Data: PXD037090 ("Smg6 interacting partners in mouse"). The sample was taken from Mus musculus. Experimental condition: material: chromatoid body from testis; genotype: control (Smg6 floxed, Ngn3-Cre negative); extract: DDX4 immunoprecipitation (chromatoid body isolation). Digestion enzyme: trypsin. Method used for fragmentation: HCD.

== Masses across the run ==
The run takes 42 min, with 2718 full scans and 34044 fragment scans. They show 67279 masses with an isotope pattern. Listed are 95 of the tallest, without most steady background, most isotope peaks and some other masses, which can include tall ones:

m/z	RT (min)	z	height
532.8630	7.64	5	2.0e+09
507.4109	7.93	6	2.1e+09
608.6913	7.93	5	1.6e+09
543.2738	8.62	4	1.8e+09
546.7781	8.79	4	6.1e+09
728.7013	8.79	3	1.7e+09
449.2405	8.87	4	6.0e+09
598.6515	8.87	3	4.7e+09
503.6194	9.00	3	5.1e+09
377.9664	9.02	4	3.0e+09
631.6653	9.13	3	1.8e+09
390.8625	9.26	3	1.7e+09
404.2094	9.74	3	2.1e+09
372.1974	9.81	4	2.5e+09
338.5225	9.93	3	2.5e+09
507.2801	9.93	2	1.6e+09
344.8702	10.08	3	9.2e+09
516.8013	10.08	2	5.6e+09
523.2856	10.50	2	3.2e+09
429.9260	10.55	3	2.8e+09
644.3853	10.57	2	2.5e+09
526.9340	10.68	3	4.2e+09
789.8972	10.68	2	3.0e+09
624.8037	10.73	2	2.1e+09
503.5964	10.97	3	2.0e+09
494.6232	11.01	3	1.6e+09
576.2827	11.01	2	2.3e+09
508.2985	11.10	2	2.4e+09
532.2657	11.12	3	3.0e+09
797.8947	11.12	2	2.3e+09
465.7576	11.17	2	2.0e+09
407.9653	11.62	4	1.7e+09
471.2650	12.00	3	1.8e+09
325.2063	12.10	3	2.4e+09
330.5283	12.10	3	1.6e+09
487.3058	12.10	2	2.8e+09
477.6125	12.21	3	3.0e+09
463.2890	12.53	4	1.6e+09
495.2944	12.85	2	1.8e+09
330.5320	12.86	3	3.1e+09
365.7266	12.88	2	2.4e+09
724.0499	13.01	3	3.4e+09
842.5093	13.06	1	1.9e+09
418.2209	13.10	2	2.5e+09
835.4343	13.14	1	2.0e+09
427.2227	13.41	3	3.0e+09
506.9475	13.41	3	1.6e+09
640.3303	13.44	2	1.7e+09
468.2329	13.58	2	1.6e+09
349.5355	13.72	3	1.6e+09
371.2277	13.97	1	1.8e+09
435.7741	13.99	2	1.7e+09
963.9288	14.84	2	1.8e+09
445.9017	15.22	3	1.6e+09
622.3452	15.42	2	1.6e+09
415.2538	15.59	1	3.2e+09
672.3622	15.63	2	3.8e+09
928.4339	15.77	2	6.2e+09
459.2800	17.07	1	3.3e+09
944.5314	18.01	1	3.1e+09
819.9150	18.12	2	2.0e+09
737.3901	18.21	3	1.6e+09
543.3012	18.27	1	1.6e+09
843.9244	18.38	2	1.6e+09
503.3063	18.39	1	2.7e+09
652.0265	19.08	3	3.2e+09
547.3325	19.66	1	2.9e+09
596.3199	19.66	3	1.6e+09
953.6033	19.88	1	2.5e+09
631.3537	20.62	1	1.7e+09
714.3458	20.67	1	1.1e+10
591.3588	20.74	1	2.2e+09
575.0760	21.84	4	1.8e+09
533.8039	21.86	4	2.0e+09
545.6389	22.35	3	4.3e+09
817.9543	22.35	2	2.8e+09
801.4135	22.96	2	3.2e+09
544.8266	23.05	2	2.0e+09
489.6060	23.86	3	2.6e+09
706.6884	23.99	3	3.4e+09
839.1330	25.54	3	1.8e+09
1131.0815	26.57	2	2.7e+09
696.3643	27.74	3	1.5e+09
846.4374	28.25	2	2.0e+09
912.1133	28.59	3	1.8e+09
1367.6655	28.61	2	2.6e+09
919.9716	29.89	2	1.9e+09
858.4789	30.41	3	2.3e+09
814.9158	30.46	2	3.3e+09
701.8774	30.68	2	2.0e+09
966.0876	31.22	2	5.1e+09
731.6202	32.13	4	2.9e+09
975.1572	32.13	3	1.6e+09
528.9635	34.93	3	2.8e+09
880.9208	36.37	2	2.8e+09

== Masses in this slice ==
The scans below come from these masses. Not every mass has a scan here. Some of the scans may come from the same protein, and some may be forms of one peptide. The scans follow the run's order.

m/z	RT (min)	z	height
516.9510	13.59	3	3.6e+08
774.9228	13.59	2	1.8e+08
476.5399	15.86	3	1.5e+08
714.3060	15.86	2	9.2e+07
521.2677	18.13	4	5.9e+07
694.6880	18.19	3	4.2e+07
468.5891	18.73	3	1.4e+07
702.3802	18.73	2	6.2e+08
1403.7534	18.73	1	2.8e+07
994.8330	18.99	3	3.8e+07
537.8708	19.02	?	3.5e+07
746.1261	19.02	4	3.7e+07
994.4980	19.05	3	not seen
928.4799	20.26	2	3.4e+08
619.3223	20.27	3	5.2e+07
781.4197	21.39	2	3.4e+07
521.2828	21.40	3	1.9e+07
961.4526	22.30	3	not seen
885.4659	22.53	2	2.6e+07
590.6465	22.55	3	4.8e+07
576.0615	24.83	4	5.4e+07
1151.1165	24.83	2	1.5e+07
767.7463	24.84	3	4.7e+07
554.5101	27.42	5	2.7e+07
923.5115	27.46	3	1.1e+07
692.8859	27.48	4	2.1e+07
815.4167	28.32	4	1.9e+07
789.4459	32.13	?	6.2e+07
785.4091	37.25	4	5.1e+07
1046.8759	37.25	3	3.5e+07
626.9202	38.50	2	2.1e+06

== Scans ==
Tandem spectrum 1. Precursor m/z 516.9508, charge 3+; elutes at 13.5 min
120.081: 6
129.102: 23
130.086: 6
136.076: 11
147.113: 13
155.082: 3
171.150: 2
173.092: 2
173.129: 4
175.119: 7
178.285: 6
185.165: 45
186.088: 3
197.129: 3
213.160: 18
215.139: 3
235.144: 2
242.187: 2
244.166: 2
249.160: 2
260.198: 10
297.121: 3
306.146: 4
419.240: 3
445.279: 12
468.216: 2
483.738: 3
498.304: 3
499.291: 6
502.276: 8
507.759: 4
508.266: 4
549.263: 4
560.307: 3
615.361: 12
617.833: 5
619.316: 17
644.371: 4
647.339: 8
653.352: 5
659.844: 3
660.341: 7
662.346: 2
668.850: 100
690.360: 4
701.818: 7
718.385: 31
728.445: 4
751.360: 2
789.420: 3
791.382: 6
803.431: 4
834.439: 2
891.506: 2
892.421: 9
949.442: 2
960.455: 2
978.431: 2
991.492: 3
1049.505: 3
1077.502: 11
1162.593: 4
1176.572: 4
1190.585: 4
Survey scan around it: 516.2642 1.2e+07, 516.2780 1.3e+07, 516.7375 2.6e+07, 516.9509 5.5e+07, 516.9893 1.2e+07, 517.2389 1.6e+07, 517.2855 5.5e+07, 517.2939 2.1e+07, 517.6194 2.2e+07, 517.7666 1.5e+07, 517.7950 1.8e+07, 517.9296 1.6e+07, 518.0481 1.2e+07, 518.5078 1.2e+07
What each peak is: y1 +K 147.113 | y2 +L 260.198 | y4 +GQ 445.279 | y5 +D 560.307 | y6 +S 647.339 | y11++ 619.316 | y12++ +V 668.850 | y13++ +V 718.385 | b2 +IV 213.160 | y1-H2O 129.102 | y1-NH3 130.086 | y2-H2O 242.187 | y12-H2O++ 659.844 | y12-NH3++ 660.341 | a2 185.165 | int. GQ 186.088 | int. VYR 419.240 | immonium Y 136.076
Likeliest peptide: IVVYRDGVSDGQLK
How sure: near certain, 99%
From: Piwi-like protein 2 (Piwil2, Q8CDG1)

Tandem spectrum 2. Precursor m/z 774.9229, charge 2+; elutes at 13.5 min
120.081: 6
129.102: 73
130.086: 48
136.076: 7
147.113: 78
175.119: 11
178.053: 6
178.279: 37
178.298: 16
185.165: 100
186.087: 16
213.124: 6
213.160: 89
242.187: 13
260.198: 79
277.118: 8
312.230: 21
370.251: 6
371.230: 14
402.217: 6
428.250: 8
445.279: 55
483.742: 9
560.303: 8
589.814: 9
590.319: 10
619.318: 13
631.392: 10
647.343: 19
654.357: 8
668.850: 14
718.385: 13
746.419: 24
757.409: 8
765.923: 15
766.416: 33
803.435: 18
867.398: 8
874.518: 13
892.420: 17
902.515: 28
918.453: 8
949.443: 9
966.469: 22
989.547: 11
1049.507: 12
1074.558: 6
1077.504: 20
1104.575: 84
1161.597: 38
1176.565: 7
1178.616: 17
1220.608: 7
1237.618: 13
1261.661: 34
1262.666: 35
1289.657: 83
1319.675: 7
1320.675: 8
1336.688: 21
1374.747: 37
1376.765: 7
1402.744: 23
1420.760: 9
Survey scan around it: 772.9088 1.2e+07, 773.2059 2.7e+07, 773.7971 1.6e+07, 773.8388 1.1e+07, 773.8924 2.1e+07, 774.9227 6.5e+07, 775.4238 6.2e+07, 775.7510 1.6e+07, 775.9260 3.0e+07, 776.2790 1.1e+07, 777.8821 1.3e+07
Same neutral mass as scan 1, at another charge and at about the same time. The peaks in common include scan 1's y1, y2, y4, y5, y6, y11++, y12++ and y13++.
What each peak is: y1 +K 147.113 | y2 +L 260.198 | y4 +GQ 445.279 | y5 +D 560.303 | y6 +S 647.343 | y9 +DGV 918.453 | y10 +R 1074.558 | y11 +Y 1237.618 | y11++ 619.318 | y12 +V 1336.688 | y12++ 668.850 | y13++ +V 718.385 | b2 +IV 213.160 | b3 +V 312.230 | b5 +YR 631.392 | b6 +D 746.419 | b7 +G 803.435 | b8 +V 902.515 | b9 +S 989.547 | b10 +D 1104.575 | b11 +G 1161.597 | b12 +Q 1289.657 | b13 +L 1402.744 | y1-H2O 129.102 | y1-NH3 130.086 | y2-H2O 242.187 | y3-NH3 371.230 | y4-NH3 428.250 | y11-NH3 1220.608 | y12-NH3 1319.675 | a2 185.165 | a8 874.518 | a12 1261.661 | a13 1374.747 | precursor-H2O++ 765.923 | precursor-NH3++ 766.416 | int. GQ 186.087 | immonium Y 136.076 | a12 isotope 1262.666 | y12-NH3 isotope 1320.675
Likeliest peptide: IVVYRDGVSDGQLK
How sure: near certain, 99%
From: Piwi-like protein 2 (Piwil2, Q8CDG1)

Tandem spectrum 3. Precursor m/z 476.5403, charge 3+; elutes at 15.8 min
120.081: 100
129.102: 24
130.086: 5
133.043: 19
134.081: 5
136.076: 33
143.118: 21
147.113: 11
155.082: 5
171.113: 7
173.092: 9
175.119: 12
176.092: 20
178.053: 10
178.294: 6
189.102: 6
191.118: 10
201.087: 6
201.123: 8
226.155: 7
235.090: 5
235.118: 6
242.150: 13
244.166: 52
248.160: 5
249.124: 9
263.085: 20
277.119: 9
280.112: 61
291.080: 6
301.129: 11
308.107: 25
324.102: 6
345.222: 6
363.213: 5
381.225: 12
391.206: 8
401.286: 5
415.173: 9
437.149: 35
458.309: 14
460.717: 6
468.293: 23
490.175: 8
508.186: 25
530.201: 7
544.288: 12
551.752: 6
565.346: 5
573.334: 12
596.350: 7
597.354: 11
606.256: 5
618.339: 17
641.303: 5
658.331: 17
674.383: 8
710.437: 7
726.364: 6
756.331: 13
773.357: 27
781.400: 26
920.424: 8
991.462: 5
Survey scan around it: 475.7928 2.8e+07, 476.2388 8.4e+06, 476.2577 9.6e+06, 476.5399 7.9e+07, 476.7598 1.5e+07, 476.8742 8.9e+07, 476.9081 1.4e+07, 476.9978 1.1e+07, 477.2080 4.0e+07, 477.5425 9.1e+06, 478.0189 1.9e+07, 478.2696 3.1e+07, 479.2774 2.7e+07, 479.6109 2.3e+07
What each peak is: y1 +K 147.113 | y2 +P 244.166 | y3 +H 381.225 | y3++ 191.118 | y4 +Y 544.288 | y5 +N 658.331 | y6 +D 773.357 | y7 +F 920.424 | y7++ 460.717 | y8 +A 991.462 | b2 +C[Carbamidomethyl]F 308.107 | b3 +E 437.149 | b4 +A 508.186 | y1-H2O 129.102 | y1-NH3 130.086 | y2-H2O 226.155 | y3-H2O 363.213 | y5-NH3 641.303 | y6-NH3 756.331 | y9-H2O++ 551.752 | b4-H2O 490.175 | a1 133.043 | a2 280.112 | int. EA-CO 173.092 | int. EA 201.087 | int. HP 235.118 | int. FE-CO 249.124 | int. FE 277.119 | int. YH 301.129 | int. NYH 415.173 | int. DNYH 530.201 | immonium F 120.081 | immonium Y 136.076
Likeliest peptide: C[Carbamidomethyl]FEAFDNYHPK
How sure: near certain, 99%
From: Piwi-like protein 2 (Piwil2, Q8CDG1)

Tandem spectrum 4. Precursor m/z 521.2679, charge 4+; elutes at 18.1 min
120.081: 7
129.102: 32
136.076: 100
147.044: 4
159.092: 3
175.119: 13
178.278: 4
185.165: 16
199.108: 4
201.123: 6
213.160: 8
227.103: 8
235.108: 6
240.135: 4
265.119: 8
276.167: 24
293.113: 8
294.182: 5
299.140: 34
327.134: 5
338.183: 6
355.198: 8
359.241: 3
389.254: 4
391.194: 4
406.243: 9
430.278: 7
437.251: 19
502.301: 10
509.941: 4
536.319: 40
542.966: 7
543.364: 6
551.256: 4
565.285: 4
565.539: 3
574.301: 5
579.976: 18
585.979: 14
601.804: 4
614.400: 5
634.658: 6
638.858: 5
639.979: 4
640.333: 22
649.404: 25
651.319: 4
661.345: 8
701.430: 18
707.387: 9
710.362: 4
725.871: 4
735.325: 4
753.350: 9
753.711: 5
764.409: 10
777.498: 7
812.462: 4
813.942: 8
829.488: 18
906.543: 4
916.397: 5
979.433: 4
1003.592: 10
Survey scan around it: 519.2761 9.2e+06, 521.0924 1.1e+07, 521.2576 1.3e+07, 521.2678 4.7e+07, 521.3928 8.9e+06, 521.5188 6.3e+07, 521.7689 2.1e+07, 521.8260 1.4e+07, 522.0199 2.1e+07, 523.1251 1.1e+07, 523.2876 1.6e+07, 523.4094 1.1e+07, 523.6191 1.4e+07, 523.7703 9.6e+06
What each peak is: y1 +R 175.119 | y2 +Y 338.183 | y3 +V 437.251 | y4 +V 536.319 | y5 +I 649.404 | y6 +K 777.498 | y6++ 389.254 | y7 +E 906.543 | y8 +P 1003.592 | y8++ 502.301 | y10++ +C[Carbamidomethyl]L 638.858 | y11++ +H 707.387 | y12++ +N 764.409 | y12+++ 509.941 | y13++ +V 813.942 | y13+++ 542.966 | y14+++ +E 585.979 | y15+++ +Y 640.333 | b2 +YY 327.134 | a2 299.140 | int. IV-CO 185.165 | int. PE-CO 199.108 | int. IV 213.160 | int. PE 227.103 | int. YE-CO 265.119 | int. YE 293.113 | int. PEK 355.198 | immonium Y 136.076
Likeliest peptide: YYEVNHC[Carbamidomethyl]LPEKIVVYR
How sure: near certain, 99%
From: Piwi-like protein 2 (Piwil2, Q8CDG1)

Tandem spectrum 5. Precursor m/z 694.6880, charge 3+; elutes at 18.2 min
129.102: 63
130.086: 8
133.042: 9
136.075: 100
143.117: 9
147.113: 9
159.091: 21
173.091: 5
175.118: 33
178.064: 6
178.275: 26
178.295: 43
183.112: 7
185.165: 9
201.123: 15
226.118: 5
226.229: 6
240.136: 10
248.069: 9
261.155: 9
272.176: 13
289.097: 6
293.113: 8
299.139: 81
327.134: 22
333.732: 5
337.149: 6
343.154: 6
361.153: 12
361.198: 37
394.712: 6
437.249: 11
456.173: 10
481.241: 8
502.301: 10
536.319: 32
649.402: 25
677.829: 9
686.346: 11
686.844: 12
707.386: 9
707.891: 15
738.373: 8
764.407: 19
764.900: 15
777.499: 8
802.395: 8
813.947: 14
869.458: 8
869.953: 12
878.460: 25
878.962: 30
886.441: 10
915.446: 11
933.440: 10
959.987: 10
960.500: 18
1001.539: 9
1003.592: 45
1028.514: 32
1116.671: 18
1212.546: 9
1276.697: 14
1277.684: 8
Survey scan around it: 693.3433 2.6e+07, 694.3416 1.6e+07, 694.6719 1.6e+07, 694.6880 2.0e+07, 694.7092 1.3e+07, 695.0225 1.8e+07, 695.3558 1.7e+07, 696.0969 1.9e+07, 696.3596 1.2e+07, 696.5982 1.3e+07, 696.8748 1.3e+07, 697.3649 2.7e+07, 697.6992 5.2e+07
Same neutral mass as scan 4, at another charge and at about the same time. Shared peaks include scan 4's y4, y5, y6, y8, y8++, y11++, y12++ and y13++.
What each peak is: y1 +R 175.118 | y3 +VY 437.249 | y4 +V 536.319 | y5 +I 649.402 | y6 +K 777.499 | y8 +PE 1003.592 | y8++ 502.301 | y9 +L 1116.671 | y10 +C[Carbamidomethyl] 1276.697 | y11++ +H 707.386 | y12++ +N 764.407 | y13++ +V 813.947 | y14++ +E 878.460 | y15++ +Y 959.987 | b2 +YY 327.134 | b3 +E 456.173 | y14-H2O++ 869.458 | y14-NH3++ 869.953 | a2 299.139 | int. YE 293.113 | immonium C(cam) 133.042 | immonium Y 136.075 | y11++ isotope 707.891 | y14++ isotope 878.962
Likeliest peptide: YYEVNHC[Carbamidomethyl]LPEKIVVYR
How sure: near certain, 99%
From: Piwi-like protein 2 (Piwil2, Q8CDG1)

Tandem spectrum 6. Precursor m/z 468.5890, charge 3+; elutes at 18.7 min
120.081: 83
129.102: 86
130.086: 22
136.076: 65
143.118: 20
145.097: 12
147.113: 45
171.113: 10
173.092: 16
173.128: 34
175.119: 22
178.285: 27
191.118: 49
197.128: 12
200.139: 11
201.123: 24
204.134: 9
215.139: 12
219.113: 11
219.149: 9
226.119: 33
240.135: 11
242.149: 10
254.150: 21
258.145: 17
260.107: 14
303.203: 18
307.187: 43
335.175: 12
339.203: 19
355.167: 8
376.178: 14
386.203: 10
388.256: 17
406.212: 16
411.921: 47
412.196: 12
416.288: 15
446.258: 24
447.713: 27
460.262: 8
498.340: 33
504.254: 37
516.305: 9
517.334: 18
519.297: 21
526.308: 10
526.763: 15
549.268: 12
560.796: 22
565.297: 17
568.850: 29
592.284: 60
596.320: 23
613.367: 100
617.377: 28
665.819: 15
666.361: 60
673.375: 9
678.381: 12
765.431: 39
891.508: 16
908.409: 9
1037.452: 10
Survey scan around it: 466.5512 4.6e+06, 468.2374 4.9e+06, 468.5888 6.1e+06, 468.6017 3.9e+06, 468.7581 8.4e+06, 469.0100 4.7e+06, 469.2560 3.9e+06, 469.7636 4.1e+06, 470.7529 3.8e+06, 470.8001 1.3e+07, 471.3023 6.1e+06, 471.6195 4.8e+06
What each peak is: y1 +K 147.113 | y3 +LQ 388.256 | y5 +PQ 613.367 | y5++ 307.187 | b2 +TV 201.123 | b4 +AN 386.203 | b5 +Y 549.268 | y1-H2O 129.102 | y1-NH3 130.086 | y2-NH3 258.145 | b3-H2O 254.150 | a2 173.128 | int. IPQ 339.203 | immonium Y 136.076
Likeliest peptide: TVANYEIPQLQK
How sure: near certain, 99%
From: Piwi-like protein 2 (Piwil2, Q8CDG1)

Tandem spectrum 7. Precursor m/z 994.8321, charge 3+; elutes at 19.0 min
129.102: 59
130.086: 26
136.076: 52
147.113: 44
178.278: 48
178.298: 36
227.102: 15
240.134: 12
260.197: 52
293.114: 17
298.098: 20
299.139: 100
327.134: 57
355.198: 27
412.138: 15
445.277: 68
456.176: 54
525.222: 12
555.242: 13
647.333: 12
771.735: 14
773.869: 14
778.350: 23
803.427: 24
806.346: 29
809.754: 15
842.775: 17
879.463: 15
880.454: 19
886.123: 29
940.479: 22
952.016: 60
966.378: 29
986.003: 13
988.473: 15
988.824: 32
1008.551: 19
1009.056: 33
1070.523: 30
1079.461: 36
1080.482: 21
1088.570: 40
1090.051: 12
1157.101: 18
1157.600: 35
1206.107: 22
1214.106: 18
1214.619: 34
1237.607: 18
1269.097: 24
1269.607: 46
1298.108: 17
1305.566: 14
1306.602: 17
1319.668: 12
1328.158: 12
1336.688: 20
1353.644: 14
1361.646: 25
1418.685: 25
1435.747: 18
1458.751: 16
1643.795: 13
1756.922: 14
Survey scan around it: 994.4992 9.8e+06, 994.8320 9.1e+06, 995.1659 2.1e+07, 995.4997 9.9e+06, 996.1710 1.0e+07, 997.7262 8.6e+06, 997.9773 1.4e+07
What each peak is: y1 +K 147.113 | y2 +L 260.197 | y4 +GQ 445.277 | y6 +SD 647.333 | y8 +GV 803.427 | y11 +YRD 1237.607 | y12 +V 1336.688 | y13 +V 1435.747 | y17++ 952.016 | y18++ +L 1008.551 | y19++ +C[Carbamidomethyl] 1088.570 | y20++ +H 1157.101 | y21++ +N 1214.106 | y22+++ +V 842.775 | y23++ +E 1328.158 | b2 +YY 327.134 | b3 +E 456.176 | b4 +V 555.242 | b6 +NH 806.346 | b7 +C[Carbamidomethyl] 966.378 | b8 +L 1079.461 | b10 +PE 1305.566 | b12++ +KI 773.869 | b17++ 1090.051 | b21++ 1269.097 | b23++ +GQ 1361.646 | y1-H2O 129.102 | y1-NH3 130.086 | y12-NH3 1319.668 | a2 299.139 | a6 778.350 | precursor-NH3+++ 988.824 | int. PE 227.102 | int. YE 293.114 | int. HC[Carbamidomethyl] 298.098 | int. PEK 355.198 | int. NHC[Carbamidomethyl] 412.138 | int. NHC[Carbamidomethyl]L 525.222 | immonium Y 136.076 | y18++ isotope 1009.056 | y20++ isotope 1157.600 | b21++ isotope 1269.607
Likeliest peptide: YYEVNHC[Carbamidomethyl]LPEKIVVYRDGVSDGQLK at M+1
How sure: near certain, 99%
From: Piwi-like protein 2 (Piwil2, Q8CDG1)

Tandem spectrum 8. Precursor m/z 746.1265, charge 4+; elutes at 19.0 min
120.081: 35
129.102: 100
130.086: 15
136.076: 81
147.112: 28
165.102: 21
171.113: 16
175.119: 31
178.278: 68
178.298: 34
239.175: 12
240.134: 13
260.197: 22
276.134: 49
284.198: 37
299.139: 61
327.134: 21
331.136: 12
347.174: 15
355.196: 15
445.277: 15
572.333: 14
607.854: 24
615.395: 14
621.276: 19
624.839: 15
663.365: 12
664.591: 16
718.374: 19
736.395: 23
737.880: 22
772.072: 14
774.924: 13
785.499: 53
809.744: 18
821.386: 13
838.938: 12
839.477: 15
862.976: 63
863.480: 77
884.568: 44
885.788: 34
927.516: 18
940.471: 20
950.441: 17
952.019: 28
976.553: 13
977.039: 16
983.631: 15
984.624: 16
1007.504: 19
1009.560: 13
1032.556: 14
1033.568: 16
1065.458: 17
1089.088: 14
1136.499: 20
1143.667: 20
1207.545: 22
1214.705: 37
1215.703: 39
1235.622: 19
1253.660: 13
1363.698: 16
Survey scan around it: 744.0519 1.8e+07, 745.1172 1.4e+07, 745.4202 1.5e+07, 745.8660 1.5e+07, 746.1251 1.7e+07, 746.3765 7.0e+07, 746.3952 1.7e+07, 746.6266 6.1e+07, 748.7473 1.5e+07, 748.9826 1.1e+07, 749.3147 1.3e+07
Relative to scan 4, the neutral mass is about 899.43 Da heavier. Recurring here: scan 4's b2. Shifted by that mass, divided by the ion's charge: that scan's y8++ to 952.019 (y17++ here), y12+++ to 809.744 (y21+++ here), y14+++ to 885.788 (y23+++ here).
What each peak is: y1 +K 147.112 | y2 +L 260.197 | y4 +GQ 445.277 | y13++ 718.374 | y14++ +I 774.924 | y17++ +PEK 952.019 | y21+++ 809.744 | y23+++ +EV 885.788 | y23++++ 664.591 | b2 +YY 327.134 | y1-H2O 129.102 | y1-NH3 130.086 | a2 299.139 | int. PEK 355.196 | immonium Y 136.076
Likeliest peptide: YYEVNHC[Carbamidomethyl]LPEKIVVYRDGVSDGQLK
How sure: very likely, 90%
From: Piwi-like protein 2 (Piwil2, Q8CDG1)
Likely interfering peptide: FQAC[Carbamidomethyl]VVGLKLQAR [z=2] - y1 175.119 | b2 276.134 | b3 347.174 | y5 615.395 | y7 785.499 | y8 884.568 | y9 983.631 | y10 1143.667 | y11 1214.705

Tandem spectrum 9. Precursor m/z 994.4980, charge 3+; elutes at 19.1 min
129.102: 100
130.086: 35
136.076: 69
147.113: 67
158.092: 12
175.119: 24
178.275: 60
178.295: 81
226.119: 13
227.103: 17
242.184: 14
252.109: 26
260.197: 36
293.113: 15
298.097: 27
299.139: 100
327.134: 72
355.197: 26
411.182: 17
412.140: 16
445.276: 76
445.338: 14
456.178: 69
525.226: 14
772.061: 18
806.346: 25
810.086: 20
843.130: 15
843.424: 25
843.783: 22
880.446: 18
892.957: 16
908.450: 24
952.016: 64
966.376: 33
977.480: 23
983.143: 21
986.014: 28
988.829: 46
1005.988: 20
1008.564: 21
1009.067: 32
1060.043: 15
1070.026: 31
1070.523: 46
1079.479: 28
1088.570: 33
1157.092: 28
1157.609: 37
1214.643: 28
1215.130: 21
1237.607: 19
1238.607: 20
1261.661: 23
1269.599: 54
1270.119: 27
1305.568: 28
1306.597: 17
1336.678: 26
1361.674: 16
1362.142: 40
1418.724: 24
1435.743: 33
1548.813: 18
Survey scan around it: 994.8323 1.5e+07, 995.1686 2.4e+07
Same neutral mass as scan 8, in a different charge state and at about the same time. Shared peaks include that scan's b2, y1, y2, y4 and y17++.
What each peak is: y1 +K 147.113 | y2 +L 260.197 | y4 +GQ 445.276 | y11 1237.607 | y12 +V 1336.678 | y13 +V 1435.743 | y14 +I 1548.813 | y17++ +PEK 952.016 | y18++ +L 1008.564 | y19++ +C[Carbamidomethyl] 1088.570 | y20++ +H 1157.092 | b2 +YY 327.134 | b3 +E 456.178 | b6 +VNH 806.346 | b7 +C[Carbamidomethyl] 966.376 | b8 +L 1079.479 | b10 +PE 1305.568 | b23++ 1361.674 | y1-H2O 129.102 | y1-NH3 130.086 | y2-H2O 242.184 | y13-NH3 1418.724 | a2 299.139 | precursor-NH3+++ 988.829 | int. PE 227.103 | int. NH 252.109 | int. YE 293.113 | int. HC[Carbamidomethyl] 298.097 | int. PEK 355.197 | int. HC[Carbamidomethyl]L 411.182 | int. NHC[Carbamidomethyl] 412.140 | int. NHC[Carbamidomethyl]L 525.226 | immonium Y 136.076 | y18++ isotope 1009.067 | y11 isotope 1238.607
Likeliest peptide: YYEVNHC[Carbamidomethyl]LPEKIVVYRDGVSDGQLK
How sure: near certain, 99%
From: Piwi-like protein 2 (Piwil2, Q8CDG1)

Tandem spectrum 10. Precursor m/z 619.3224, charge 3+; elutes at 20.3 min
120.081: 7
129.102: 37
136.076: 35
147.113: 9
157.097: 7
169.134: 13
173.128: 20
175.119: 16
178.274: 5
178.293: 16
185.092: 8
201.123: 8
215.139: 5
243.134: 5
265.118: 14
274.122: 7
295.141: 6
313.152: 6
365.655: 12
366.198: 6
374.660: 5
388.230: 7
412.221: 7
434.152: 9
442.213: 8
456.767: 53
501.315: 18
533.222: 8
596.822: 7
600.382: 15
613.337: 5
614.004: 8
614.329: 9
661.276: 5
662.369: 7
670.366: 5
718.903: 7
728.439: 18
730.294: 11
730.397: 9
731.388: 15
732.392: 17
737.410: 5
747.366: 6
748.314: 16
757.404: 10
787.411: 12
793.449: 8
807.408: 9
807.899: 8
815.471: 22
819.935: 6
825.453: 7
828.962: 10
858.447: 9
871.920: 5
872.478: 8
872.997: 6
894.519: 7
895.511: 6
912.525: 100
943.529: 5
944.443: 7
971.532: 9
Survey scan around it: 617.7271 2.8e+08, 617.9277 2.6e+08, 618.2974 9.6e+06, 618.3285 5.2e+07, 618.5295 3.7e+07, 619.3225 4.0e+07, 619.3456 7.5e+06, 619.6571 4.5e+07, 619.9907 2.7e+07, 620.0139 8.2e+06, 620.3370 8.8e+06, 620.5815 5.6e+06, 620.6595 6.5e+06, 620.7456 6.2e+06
What each peak is: y1 +R 175.119 | y3 +NV 388.230 | y4 +I 501.315 | y5 +V 600.382 | y6 +Q 728.439 | y7 +S 815.471 | y8 +P 912.525 | y8++ 456.767 | y12++ 662.369 | b2 +LC[Carbamidomethyl] 274.122 | b3 +C[Carbamidomethyl] 434.152 | b4 +V 533.222 | b5 +Q 661.276 | b6 +S 748.314 | b8 +PV 944.443 | y8-H2O 894.519 | y8-NH3 895.511 | b6-H2O 730.294 | int. SP-CO 157.097 | int. SP 185.092 | int. QSP-H2O 295.141 | int. QSP 313.152 | int. VQSP 412.221
Likeliest peptide: LC[Carbamidomethyl]C[Carbamidomethyl]VQSPVPSQVINVR
How sure: near certain, 99%
From: Piwi-like protein 2 (Piwil2, Q8CDG1)

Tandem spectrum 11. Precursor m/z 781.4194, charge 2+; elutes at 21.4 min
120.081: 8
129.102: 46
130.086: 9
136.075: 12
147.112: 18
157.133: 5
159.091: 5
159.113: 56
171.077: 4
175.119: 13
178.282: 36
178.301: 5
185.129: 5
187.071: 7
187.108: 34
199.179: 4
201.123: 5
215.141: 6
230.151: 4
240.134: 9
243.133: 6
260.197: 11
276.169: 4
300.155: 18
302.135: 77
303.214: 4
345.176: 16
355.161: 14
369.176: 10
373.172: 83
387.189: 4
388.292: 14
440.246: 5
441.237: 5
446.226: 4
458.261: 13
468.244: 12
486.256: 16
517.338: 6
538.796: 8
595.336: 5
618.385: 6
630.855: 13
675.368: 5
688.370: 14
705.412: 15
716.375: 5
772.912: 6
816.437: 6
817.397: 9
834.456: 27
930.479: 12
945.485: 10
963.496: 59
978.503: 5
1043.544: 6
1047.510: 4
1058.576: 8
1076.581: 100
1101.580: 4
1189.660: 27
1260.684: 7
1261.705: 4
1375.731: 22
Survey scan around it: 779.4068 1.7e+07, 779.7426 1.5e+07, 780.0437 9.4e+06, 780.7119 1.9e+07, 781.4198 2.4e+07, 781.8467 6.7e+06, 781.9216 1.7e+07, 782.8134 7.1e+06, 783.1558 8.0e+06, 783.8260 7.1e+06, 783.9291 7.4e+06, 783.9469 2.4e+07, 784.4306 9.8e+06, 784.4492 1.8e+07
What each peak is: y1 +K 147.112 | y2 +L 260.197 | y3 +K 388.292 | y4 +E 517.338 | y5 +T 618.385 | y6 +S 705.412 | y7 +E 834.456 | y8 +E 963.496 | y9 +L 1076.581 | y9++ 538.796 | y10 +I 1189.660 | y10++ 595.336 | y11++ +A 630.855 | y12 +D 1375.731 | y12++ 688.370 | b2 +SV 187.108 | b3 +D 302.135 | b4 +A 373.172 | b5 +I 486.256 | y1-H2O 129.102 | y1-NH3 130.086 | y7-H2O 816.437 | y8-H2O 945.485 | y9-H2O 1058.576 | b4-H2O 355.161 | b5-H2O 468.244 | a2 159.113 | a4 345.176 | a5 458.261 | precursor-NH3++ 772.912 | int. AI-CO 157.133 | int. AI 185.129 | int. DA 187.071 | int. LE-CO 215.141 | int. LE 243.133 | int. DAI 300.155 | int. STEK 446.226
Likeliest peptide: SVDAILEESTEKLK
How sure: near certain, 99%
From: Ubiquitin carboxyl-terminal hydrolase 47 (Usp47, Q8BY87)

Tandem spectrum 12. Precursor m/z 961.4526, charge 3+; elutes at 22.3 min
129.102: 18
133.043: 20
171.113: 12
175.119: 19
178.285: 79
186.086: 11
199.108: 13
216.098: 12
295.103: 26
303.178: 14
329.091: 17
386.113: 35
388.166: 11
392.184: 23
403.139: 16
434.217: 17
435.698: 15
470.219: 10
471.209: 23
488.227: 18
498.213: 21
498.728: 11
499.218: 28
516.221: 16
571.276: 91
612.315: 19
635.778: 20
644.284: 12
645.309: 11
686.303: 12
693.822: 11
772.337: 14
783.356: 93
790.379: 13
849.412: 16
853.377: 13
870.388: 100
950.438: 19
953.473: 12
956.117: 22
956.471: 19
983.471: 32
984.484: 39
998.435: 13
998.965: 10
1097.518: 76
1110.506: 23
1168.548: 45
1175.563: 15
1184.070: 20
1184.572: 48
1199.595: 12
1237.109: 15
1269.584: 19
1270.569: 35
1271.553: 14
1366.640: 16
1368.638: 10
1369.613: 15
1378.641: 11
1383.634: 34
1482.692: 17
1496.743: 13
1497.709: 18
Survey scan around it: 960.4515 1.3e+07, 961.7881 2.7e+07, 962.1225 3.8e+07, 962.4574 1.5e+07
What each peak is: y1 +R 175.119 | y2 +Q 303.178 | y3 +M 434.217 | y4 +H 571.276 | y5 +D 686.303 | y6 +P 783.356 | y6++ 392.184 | y7 +S 870.388 | y7++ 435.698 | y8 +L 983.471 | y9 +N 1097.518 | y10 +A 1168.548 | y11 +T 1269.584 | y12 +N 1383.634 | y13 +L 1496.743 | y20++ 1184.070 | b2 +QG 186.086 | b4 +C[Carbamidomethyl]G 403.139 | b5 +I 516.221 | b11++ 644.284 | b12++ +V 693.822 | b17++ 950.438 | y20-NH3++ 1175.563 | b3-NH3 329.091 | b4-NH3 386.113 | b5-H2O 498.213 | b9-H2O++ 498.728 | b9-NH3++ 499.218 | b10-NH3 1110.506 | b11-NH3++ 635.778 | b12-NH3 1369.613 | b13-NH3 1482.692 | a5 488.227 | int. GI 171.113 | int. PT 199.108 | int. NT 216.098 | int. GC[Carbamidomethyl]GI 388.166 | int. PTHYI 612.315 | immonium C(cam) 133.043 | y20++ isotope 1184.572
Likeliest peptide: QGC[Carbamidomethyl]GIPTHYIC[Carbamidomethyl]VLNTANLSPDHMQR
How sure: near certain, 99%
From: Piwi-like protein 2 (Piwil2, Q8CDG1)

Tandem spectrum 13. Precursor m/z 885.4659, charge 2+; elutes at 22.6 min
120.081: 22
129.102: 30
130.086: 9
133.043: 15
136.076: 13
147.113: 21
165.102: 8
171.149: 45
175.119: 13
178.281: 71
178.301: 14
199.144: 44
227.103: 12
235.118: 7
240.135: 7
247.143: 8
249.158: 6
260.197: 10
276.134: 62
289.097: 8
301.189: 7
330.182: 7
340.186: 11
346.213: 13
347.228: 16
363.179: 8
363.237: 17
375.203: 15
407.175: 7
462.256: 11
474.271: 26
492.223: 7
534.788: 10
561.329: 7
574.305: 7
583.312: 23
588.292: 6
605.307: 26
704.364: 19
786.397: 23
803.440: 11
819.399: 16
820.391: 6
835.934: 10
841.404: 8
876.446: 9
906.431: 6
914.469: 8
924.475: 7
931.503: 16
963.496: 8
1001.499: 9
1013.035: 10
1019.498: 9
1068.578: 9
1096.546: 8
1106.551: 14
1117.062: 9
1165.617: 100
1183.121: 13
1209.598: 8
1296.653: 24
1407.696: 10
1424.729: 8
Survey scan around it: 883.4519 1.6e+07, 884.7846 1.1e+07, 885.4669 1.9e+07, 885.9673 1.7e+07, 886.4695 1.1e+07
What each peak is: y1 +K 147.113 | y2 +L 260.197 | y3 +S 347.228 | y4 +D 462.256 | y5 +V 561.329 | y7 +EI 803.440 | y8 +Q 931.503 | y9 +H 1068.578 | y9++ 534.788 | y10 +P 1165.617 | y10++ 583.312 | y11 +M 1296.653 | y12 +Q 1424.729 | y13++ +F 786.397 | y14++ +V 835.934 | b2 +VV 199.144 | b3 +F 346.213 | b4 +Q 474.271 | b5 +M 605.307 | b10 1209.598 | y1-H2O 129.102 | y1-NH3 130.086 | y8-NH3 914.469 | y10-H2O++ 574.305 | y12-NH3 1407.696 | b5-NH3 588.292 | a2 171.149 | precursor-H2O++ 876.446 | int. PH 235.118 | int. VF 247.143 | int. FQ 276.134 | int. PHQ 363.179 | int. VFQ 375.203 | int. FQM 407.175 | int. PHQE 492.223 | immonium F 120.081
Likeliest peptide: VVFQMPHQEIVDSLK
How sure: near certain, 99%
From: Piwi-like protein 2 (Piwil2, Q8CDG1)

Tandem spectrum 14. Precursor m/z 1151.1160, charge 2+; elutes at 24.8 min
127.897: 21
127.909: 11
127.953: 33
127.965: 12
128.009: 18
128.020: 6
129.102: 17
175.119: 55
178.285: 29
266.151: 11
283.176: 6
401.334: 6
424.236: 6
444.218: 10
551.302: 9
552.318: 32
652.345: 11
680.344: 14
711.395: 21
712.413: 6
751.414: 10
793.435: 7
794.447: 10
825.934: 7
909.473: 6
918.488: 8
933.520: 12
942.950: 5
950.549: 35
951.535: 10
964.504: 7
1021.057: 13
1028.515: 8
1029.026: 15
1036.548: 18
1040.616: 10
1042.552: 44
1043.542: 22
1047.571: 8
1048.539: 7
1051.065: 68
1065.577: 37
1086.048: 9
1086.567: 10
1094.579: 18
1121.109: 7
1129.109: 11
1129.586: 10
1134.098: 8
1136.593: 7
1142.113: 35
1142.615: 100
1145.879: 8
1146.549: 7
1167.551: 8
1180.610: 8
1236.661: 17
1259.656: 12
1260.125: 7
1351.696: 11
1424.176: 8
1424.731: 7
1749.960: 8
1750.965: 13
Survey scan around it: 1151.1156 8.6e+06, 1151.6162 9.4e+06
What each peak is: y1 +R 175.119 | y4 +TYI 552.318 | y6 +IE 794.447 | y7 +R 950.549 | y8 +D 1065.577 | y9 +D 1180.610 | y11++ +LK 711.395 | y14++ +WVE 918.488 | y17++ +PPA 1051.065 | y18++ +S 1094.579 | b6 652.345 | b7 +V 751.414 | b11 1236.661 | b12 +D 1351.696 | y7-NH3 933.520 | y8-H2O 1047.571 | y8-NH3 1048.539 | y14-H2O++ 909.473 | y17-NH3++ 1042.552 | precursor-H2O++ 1142.113 | precursor-NH3++ 1142.615 | int. PPA 266.151 | int. PPAWV 551.302 | int. PPAWVE 680.344
Likeliest peptide: ISPPAWVELKDDRIETYIR
How sure: near certain, 99%
From: Piwi-like protein 2 (Piwil2, Q8CDG1)

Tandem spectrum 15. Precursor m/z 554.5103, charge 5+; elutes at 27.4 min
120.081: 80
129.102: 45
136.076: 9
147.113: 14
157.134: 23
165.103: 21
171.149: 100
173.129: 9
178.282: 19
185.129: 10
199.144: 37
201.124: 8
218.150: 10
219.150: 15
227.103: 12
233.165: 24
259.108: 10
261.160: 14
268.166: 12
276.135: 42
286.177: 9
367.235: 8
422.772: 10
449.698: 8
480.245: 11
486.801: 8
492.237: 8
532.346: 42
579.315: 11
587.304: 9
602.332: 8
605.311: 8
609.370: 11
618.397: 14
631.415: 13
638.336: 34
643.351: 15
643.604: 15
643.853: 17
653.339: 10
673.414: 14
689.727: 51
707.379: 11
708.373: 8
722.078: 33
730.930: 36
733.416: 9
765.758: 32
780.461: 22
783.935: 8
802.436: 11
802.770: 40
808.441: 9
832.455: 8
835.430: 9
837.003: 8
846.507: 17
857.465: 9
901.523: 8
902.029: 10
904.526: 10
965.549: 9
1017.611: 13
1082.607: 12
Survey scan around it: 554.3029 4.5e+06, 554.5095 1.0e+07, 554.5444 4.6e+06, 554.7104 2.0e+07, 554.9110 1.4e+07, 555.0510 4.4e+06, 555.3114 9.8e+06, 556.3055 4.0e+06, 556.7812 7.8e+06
Relative to scan 13, this peptide measures about 998.60 Da heavier. Recurring here: scan 13's b2, b5 and y1. Shifted by that mass, divided by the ion's charge: that scan's y10++ to 1082.607 (y19++ here).
What each peak is: y1 +K 147.113 | y5 532.346 | y6 +V 631.415 | y8 +C[Carbamidomethyl]L 904.526 | y9 +L 1017.611 | y12++ +SLK 673.414 | y13++ +D 730.930 | y14++ +V 780.461 | y15++ +I 837.003 | y16++ +E 901.523 | y17++ +Q 965.549 | y18+++ +H 689.727 | y19++ +P 1082.607 | y19+++ 722.078 | y20+++ +M 765.758 | y21+++ +Q 808.441 | y22+++ +F 857.465 | b2 +VV 199.144 | b5 +FQM 605.311 | y1-H2O 129.102 | b5-H2O 587.304 | a2 171.149 | int. SL-CO 173.129 | int. SL 201.124 | int. FQ 276.135 | immonium F 120.081 | y16++ isotope 902.029
Likeliest peptide: VVFQMPHQEIVDSLKLC[Carbamidomethyl]LVGSLKK
How sure: near certain, 99%
From: Piwi-like protein 2 (Piwil2, Q8CDG1)
Likely interfering peptide: ALTVPELTQQVFDAK [z=3] - b2 185.129 | y2 218.150 | b3 286.177 | y4 480.245 | y5 579.315 | y7 835.430

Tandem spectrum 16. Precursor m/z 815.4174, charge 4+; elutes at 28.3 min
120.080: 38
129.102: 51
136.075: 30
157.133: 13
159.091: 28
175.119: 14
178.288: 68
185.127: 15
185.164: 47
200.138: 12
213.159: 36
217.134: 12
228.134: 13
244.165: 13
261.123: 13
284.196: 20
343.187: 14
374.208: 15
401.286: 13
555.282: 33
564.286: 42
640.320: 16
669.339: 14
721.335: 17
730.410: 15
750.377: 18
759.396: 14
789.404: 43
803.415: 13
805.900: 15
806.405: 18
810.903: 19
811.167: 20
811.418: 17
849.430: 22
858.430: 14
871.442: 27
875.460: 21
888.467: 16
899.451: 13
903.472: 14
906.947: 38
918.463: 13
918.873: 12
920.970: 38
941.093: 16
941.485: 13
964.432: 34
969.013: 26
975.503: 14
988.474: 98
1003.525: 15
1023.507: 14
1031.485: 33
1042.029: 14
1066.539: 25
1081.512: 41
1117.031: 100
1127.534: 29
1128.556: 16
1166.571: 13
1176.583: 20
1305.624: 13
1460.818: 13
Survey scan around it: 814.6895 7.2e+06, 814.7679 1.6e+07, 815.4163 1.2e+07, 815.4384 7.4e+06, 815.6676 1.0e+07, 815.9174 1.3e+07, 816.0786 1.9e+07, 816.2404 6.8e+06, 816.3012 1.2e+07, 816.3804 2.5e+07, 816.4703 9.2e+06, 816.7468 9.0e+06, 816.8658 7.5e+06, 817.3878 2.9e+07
What each peak is: y6 789.404 | y7 +V 888.467 | y8 +S 975.503 | y10 +SN 1176.583 | y11 +E 1305.624 | y13++ +VL 759.396 | y18++ 1066.539 | b2 +WR 343.187 | b5 +PAE 640.320 | b7 +MK 899.451 | b9++ +LD 564.286 | b12++ +PFQ 750.377 | b14++ +EL 871.442 | b15++ +V 920.970 | b17++ +LE 1042.029 | y1-H2O 129.102 | b9-H2O++ 555.282 | b13-H2O++ 805.900 | b16-NH3++ 969.013 | precursor-H2O++++ 810.903 | precursor-NH3++++ 811.167 | immonium F 120.080 | immonium W 159.091 | b13-H2O++ isotope 806.405 | precursor-NH3++++ isotope 811.418
Likeliest peptide: WRPAEMKLDPFQELVLESNSVDELREK
How sure: very likely, 90%
From: Ubiquitin carboxyl-terminal hydrolase 47 (Usp47, Q8BY87)

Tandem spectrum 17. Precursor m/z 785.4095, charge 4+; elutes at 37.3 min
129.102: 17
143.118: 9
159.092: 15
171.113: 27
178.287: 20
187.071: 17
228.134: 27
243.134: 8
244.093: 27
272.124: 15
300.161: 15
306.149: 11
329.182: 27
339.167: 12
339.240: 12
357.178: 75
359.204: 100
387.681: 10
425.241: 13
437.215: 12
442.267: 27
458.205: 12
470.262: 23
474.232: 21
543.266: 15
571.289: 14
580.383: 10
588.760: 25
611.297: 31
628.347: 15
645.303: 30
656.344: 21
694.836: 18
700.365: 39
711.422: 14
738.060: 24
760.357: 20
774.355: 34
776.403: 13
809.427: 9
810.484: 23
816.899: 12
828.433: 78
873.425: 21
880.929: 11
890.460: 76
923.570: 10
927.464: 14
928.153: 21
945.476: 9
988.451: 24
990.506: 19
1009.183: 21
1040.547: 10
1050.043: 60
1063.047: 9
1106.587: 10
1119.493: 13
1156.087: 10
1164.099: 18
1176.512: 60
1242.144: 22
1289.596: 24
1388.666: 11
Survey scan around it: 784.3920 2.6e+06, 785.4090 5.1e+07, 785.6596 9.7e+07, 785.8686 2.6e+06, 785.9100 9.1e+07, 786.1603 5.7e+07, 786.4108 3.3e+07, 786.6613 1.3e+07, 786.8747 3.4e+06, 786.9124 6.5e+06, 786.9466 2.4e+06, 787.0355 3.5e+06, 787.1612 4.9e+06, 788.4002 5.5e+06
What each peak is: y3 +PSR 359.204 | y4 +D 474.232 | y5 +H 611.297 | y5++ 306.149 | y6 +Y 774.355 | y6++ 387.681 | y7 +V 873.425 | y7++ 437.215 | y8 +D 988.451 | y9 +M 1119.493 | y10 +G 1176.512 | y10++ 588.760 | y11 +I 1289.596 | y11++ 645.303 | y12 +V 1388.666 | y12++ 694.836 | y13++ +M 760.357 | y14++ +L 816.899 | y15++ +Q 880.929 | y18++ +PLK 1050.043 | y18+++ 700.365 | y19++ +I 1106.587 | y19+++ 738.060 | y20++ +D 1164.099 | y20+++ 776.403 | y21+++ +V 809.427 | y22++ +G 1242.144 | y22+++ 828.433 | y23+++ +W 890.460 | y24+++ +L 928.153 | y27+++ +GGE 1009.183 | b2 +LG 171.113 | b3 +G 228.134 | b4 +E 357.178 | b5 +L 470.262 | b6 +W 656.344 | b9 +GVD 927.464 | b10 +I 1040.547 | b4-H2O 339.167 | a2 143.118 | a4 329.182 | a5 442.267 | a6 628.347 | int. GE 187.071 | int. EL 243.134 | int. GGE 244.093 | int. GVD 272.124 | int. PLK 339.240 | int. VDIP 425.241 | int. WGVD 458.205 | int. PLKQL 580.383 | int. PLKQLM 711.422 | immonium W 159.092
Likeliest peptide: LGGELWGVDIPLKQLMVIGMDVYHDPSR
How sure: near certain, 99%
From: Piwi-like protein 2 (Piwil2, Q8CDG1)

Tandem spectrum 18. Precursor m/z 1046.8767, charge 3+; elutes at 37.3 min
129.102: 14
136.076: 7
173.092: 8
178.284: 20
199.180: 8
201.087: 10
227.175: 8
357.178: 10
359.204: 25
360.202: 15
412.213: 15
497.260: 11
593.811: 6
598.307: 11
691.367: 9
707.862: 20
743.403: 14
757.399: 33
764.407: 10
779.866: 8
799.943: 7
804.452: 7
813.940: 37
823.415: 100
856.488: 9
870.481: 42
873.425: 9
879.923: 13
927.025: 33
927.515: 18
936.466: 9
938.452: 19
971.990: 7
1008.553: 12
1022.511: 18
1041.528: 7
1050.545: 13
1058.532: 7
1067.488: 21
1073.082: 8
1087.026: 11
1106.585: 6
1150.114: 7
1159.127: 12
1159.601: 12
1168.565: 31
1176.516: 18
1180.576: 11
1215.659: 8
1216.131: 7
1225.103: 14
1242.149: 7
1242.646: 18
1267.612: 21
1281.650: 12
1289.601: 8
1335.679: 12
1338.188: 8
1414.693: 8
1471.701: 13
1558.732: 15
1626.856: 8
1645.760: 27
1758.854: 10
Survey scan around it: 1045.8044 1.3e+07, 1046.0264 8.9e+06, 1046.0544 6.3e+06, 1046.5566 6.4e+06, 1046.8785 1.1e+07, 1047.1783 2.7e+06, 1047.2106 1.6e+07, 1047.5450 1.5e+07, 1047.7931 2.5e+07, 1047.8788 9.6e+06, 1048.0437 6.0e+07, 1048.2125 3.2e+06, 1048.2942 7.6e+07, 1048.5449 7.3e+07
The same neutral mass as scan 17, at another charge and at about the same time. Recurring here: scan 17's b4, y3, y7, y10, y11, y19++ and y22++.
What each peak is: y3 +PSR 359.204 | y7 873.425 | y10 +GMD 1176.516 | y11 +I 1289.601 | y19++ 1106.585 | y22++ +GVD 1242.149 | b4 357.178 | y16-NH3++ 936.466 | y18-NH3++ 1041.528 | immonium Y 136.076 | y22++ isotope 1242.646
Likeliest peptide: LGGELWGVDIPLKQLMVIGMDVYHDPSR
How sure: very likely, 90%
From: Piwi-like protein 2 (Piwil2, Q8CDG1)

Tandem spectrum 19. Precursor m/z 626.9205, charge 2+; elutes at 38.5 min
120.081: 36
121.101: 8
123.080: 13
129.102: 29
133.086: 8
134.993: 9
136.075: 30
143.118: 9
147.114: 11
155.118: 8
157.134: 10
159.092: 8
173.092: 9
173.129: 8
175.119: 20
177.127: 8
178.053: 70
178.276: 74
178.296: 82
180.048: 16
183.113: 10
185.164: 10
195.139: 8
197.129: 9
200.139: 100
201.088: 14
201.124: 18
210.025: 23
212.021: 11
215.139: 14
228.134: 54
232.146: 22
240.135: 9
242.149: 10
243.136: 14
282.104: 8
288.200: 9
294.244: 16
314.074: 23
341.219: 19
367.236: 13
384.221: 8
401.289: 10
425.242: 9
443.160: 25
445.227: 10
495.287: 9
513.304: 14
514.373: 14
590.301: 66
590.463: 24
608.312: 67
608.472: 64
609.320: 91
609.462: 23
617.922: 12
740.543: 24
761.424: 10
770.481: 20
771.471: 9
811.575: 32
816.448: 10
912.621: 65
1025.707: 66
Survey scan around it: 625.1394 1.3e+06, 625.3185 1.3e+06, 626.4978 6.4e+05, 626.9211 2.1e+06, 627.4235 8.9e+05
What each peak is: y1 +R 175.119 | y2 +L 288.200 | y3 +L 401.289 | y4 +L 514.373 | y6 +IL 740.543 | y7 +A 811.575 | y8 +T 912.621 | y9 +L 1025.707 | b2 +NI 228.134 | b3 +L 341.219 | b5 +TA 513.304 | b4-NH3 425.242 | b5-H2O 495.287 | a2 200.139 | precursor-H2O++ 617.922
Likeliest peptide: NILTAILLLLR
How sure: near certain, 99%
From: Cilia- and flagella-associated protein 410 (Cfap410, Q8C6G1)

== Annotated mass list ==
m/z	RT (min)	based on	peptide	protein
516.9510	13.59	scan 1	IVVYRDGVSDGQLK	Piwil2
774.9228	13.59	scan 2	IVVYRDGVSDGQLK	Piwil2
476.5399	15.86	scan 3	C[Carbamidomethyl]FEAFDNYHPK	Piwil2
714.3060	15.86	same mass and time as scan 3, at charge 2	C[Carbamidomethyl]FEAFDNYHPK	Piwil2
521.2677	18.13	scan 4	YYEVNHC[Carbamidomethyl]LPEKIVVYR	Piwil2
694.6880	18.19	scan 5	YYEVNHC[Carbamidomethyl]LPEKIVVYR	Piwil2
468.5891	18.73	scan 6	TVANYEIPQLQK	Piwil2
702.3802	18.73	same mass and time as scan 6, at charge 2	TVANYEIPQLQK	Piwil2
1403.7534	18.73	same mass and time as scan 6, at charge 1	TVANYEIPQLQK	Piwil2
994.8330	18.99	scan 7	YYEVNHC[Carbamidomethyl]LPEKIVVYRDGVSDGQLK at M+1	Piwil2
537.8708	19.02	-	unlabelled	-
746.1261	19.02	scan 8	YYEVNHC[Carbamidomethyl]LPEKIVVYRDGVSDGQLK	Piwil2
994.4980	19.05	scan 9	YYEVNHC[Carbamidomethyl]LPEKIVVYRDGVSDGQLK	Piwil2
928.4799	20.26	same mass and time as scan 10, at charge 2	LC[Carbamidomethyl]C[Carbamidomethyl]VQSPVPSQVINVR	Piwil2
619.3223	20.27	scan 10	LC[Carbamidomethyl]C[Carbamidomethyl]VQSPVPSQVINVR	Piwil2
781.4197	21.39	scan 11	SVDAILEESTEKLK	Usp47
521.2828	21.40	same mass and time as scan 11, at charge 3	SVDAILEESTEKLK	Usp47
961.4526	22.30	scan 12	QGC[Carbamidomethyl]GIPTHYIC[Carbamidomethyl]VLNTANLSPDHMQR	Piwil2
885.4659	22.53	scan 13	VVFQMPHQEIVDSLK	Piwil2
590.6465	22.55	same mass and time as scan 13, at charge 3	VVFQMPHQEIVDSLK	Piwil2
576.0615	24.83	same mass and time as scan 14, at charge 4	ISPPAWVELKDDRIETYIR	Piwil2
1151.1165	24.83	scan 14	ISPPAWVELKDDRIETYIR	Piwil2
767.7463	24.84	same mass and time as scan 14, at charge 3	ISPPAWVELKDDRIETYIR	Piwil2
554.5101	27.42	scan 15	VVFQMPHQEIVDSLKLC[Carbamidomethyl]LVGSLKK	Piwil2
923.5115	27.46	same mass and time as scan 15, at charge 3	VVFQMPHQEIVDSLKLC[Carbamidomethyl]LVGSLKK	Piwil2
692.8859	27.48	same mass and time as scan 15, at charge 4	VVFQMPHQEIVDSLKLC[Carbamidomethyl]LVGSLKK	Piwil2
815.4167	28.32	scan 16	WRPAEMKLDPFQELVLESNSVDELREK	Usp47
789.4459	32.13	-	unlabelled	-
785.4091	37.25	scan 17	LGGELWGVDIPLKQLMVIGMDVYHDPSR	Piwil2
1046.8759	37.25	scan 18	LGGELWGVDIPLKQLMVIGMDVYHDPSR	Piwil2
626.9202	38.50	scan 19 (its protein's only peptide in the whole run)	NILTAILLLLR	Cfap410 (rests on one peptide)

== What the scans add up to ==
- Scans 1, 2, 3, 4, 5, 6, 7, 8, 9, 10, 12, 13, 14, 15, 17 and 18: 11 peptides of Piwi-like protein 2 (Piwil2, Q8CDG1). These scans cover residues 634-652, 685-700, 723-750, 773-844 and 896-920 of its 971 residues.
- Scans 11 and 16: 2 peptides of Ubiquitin carboxyl-terminal hydrolase 47 (Usp47, Q8BY87). These scans cover residues 868-881 and 1233-1259 of its 1376 residues.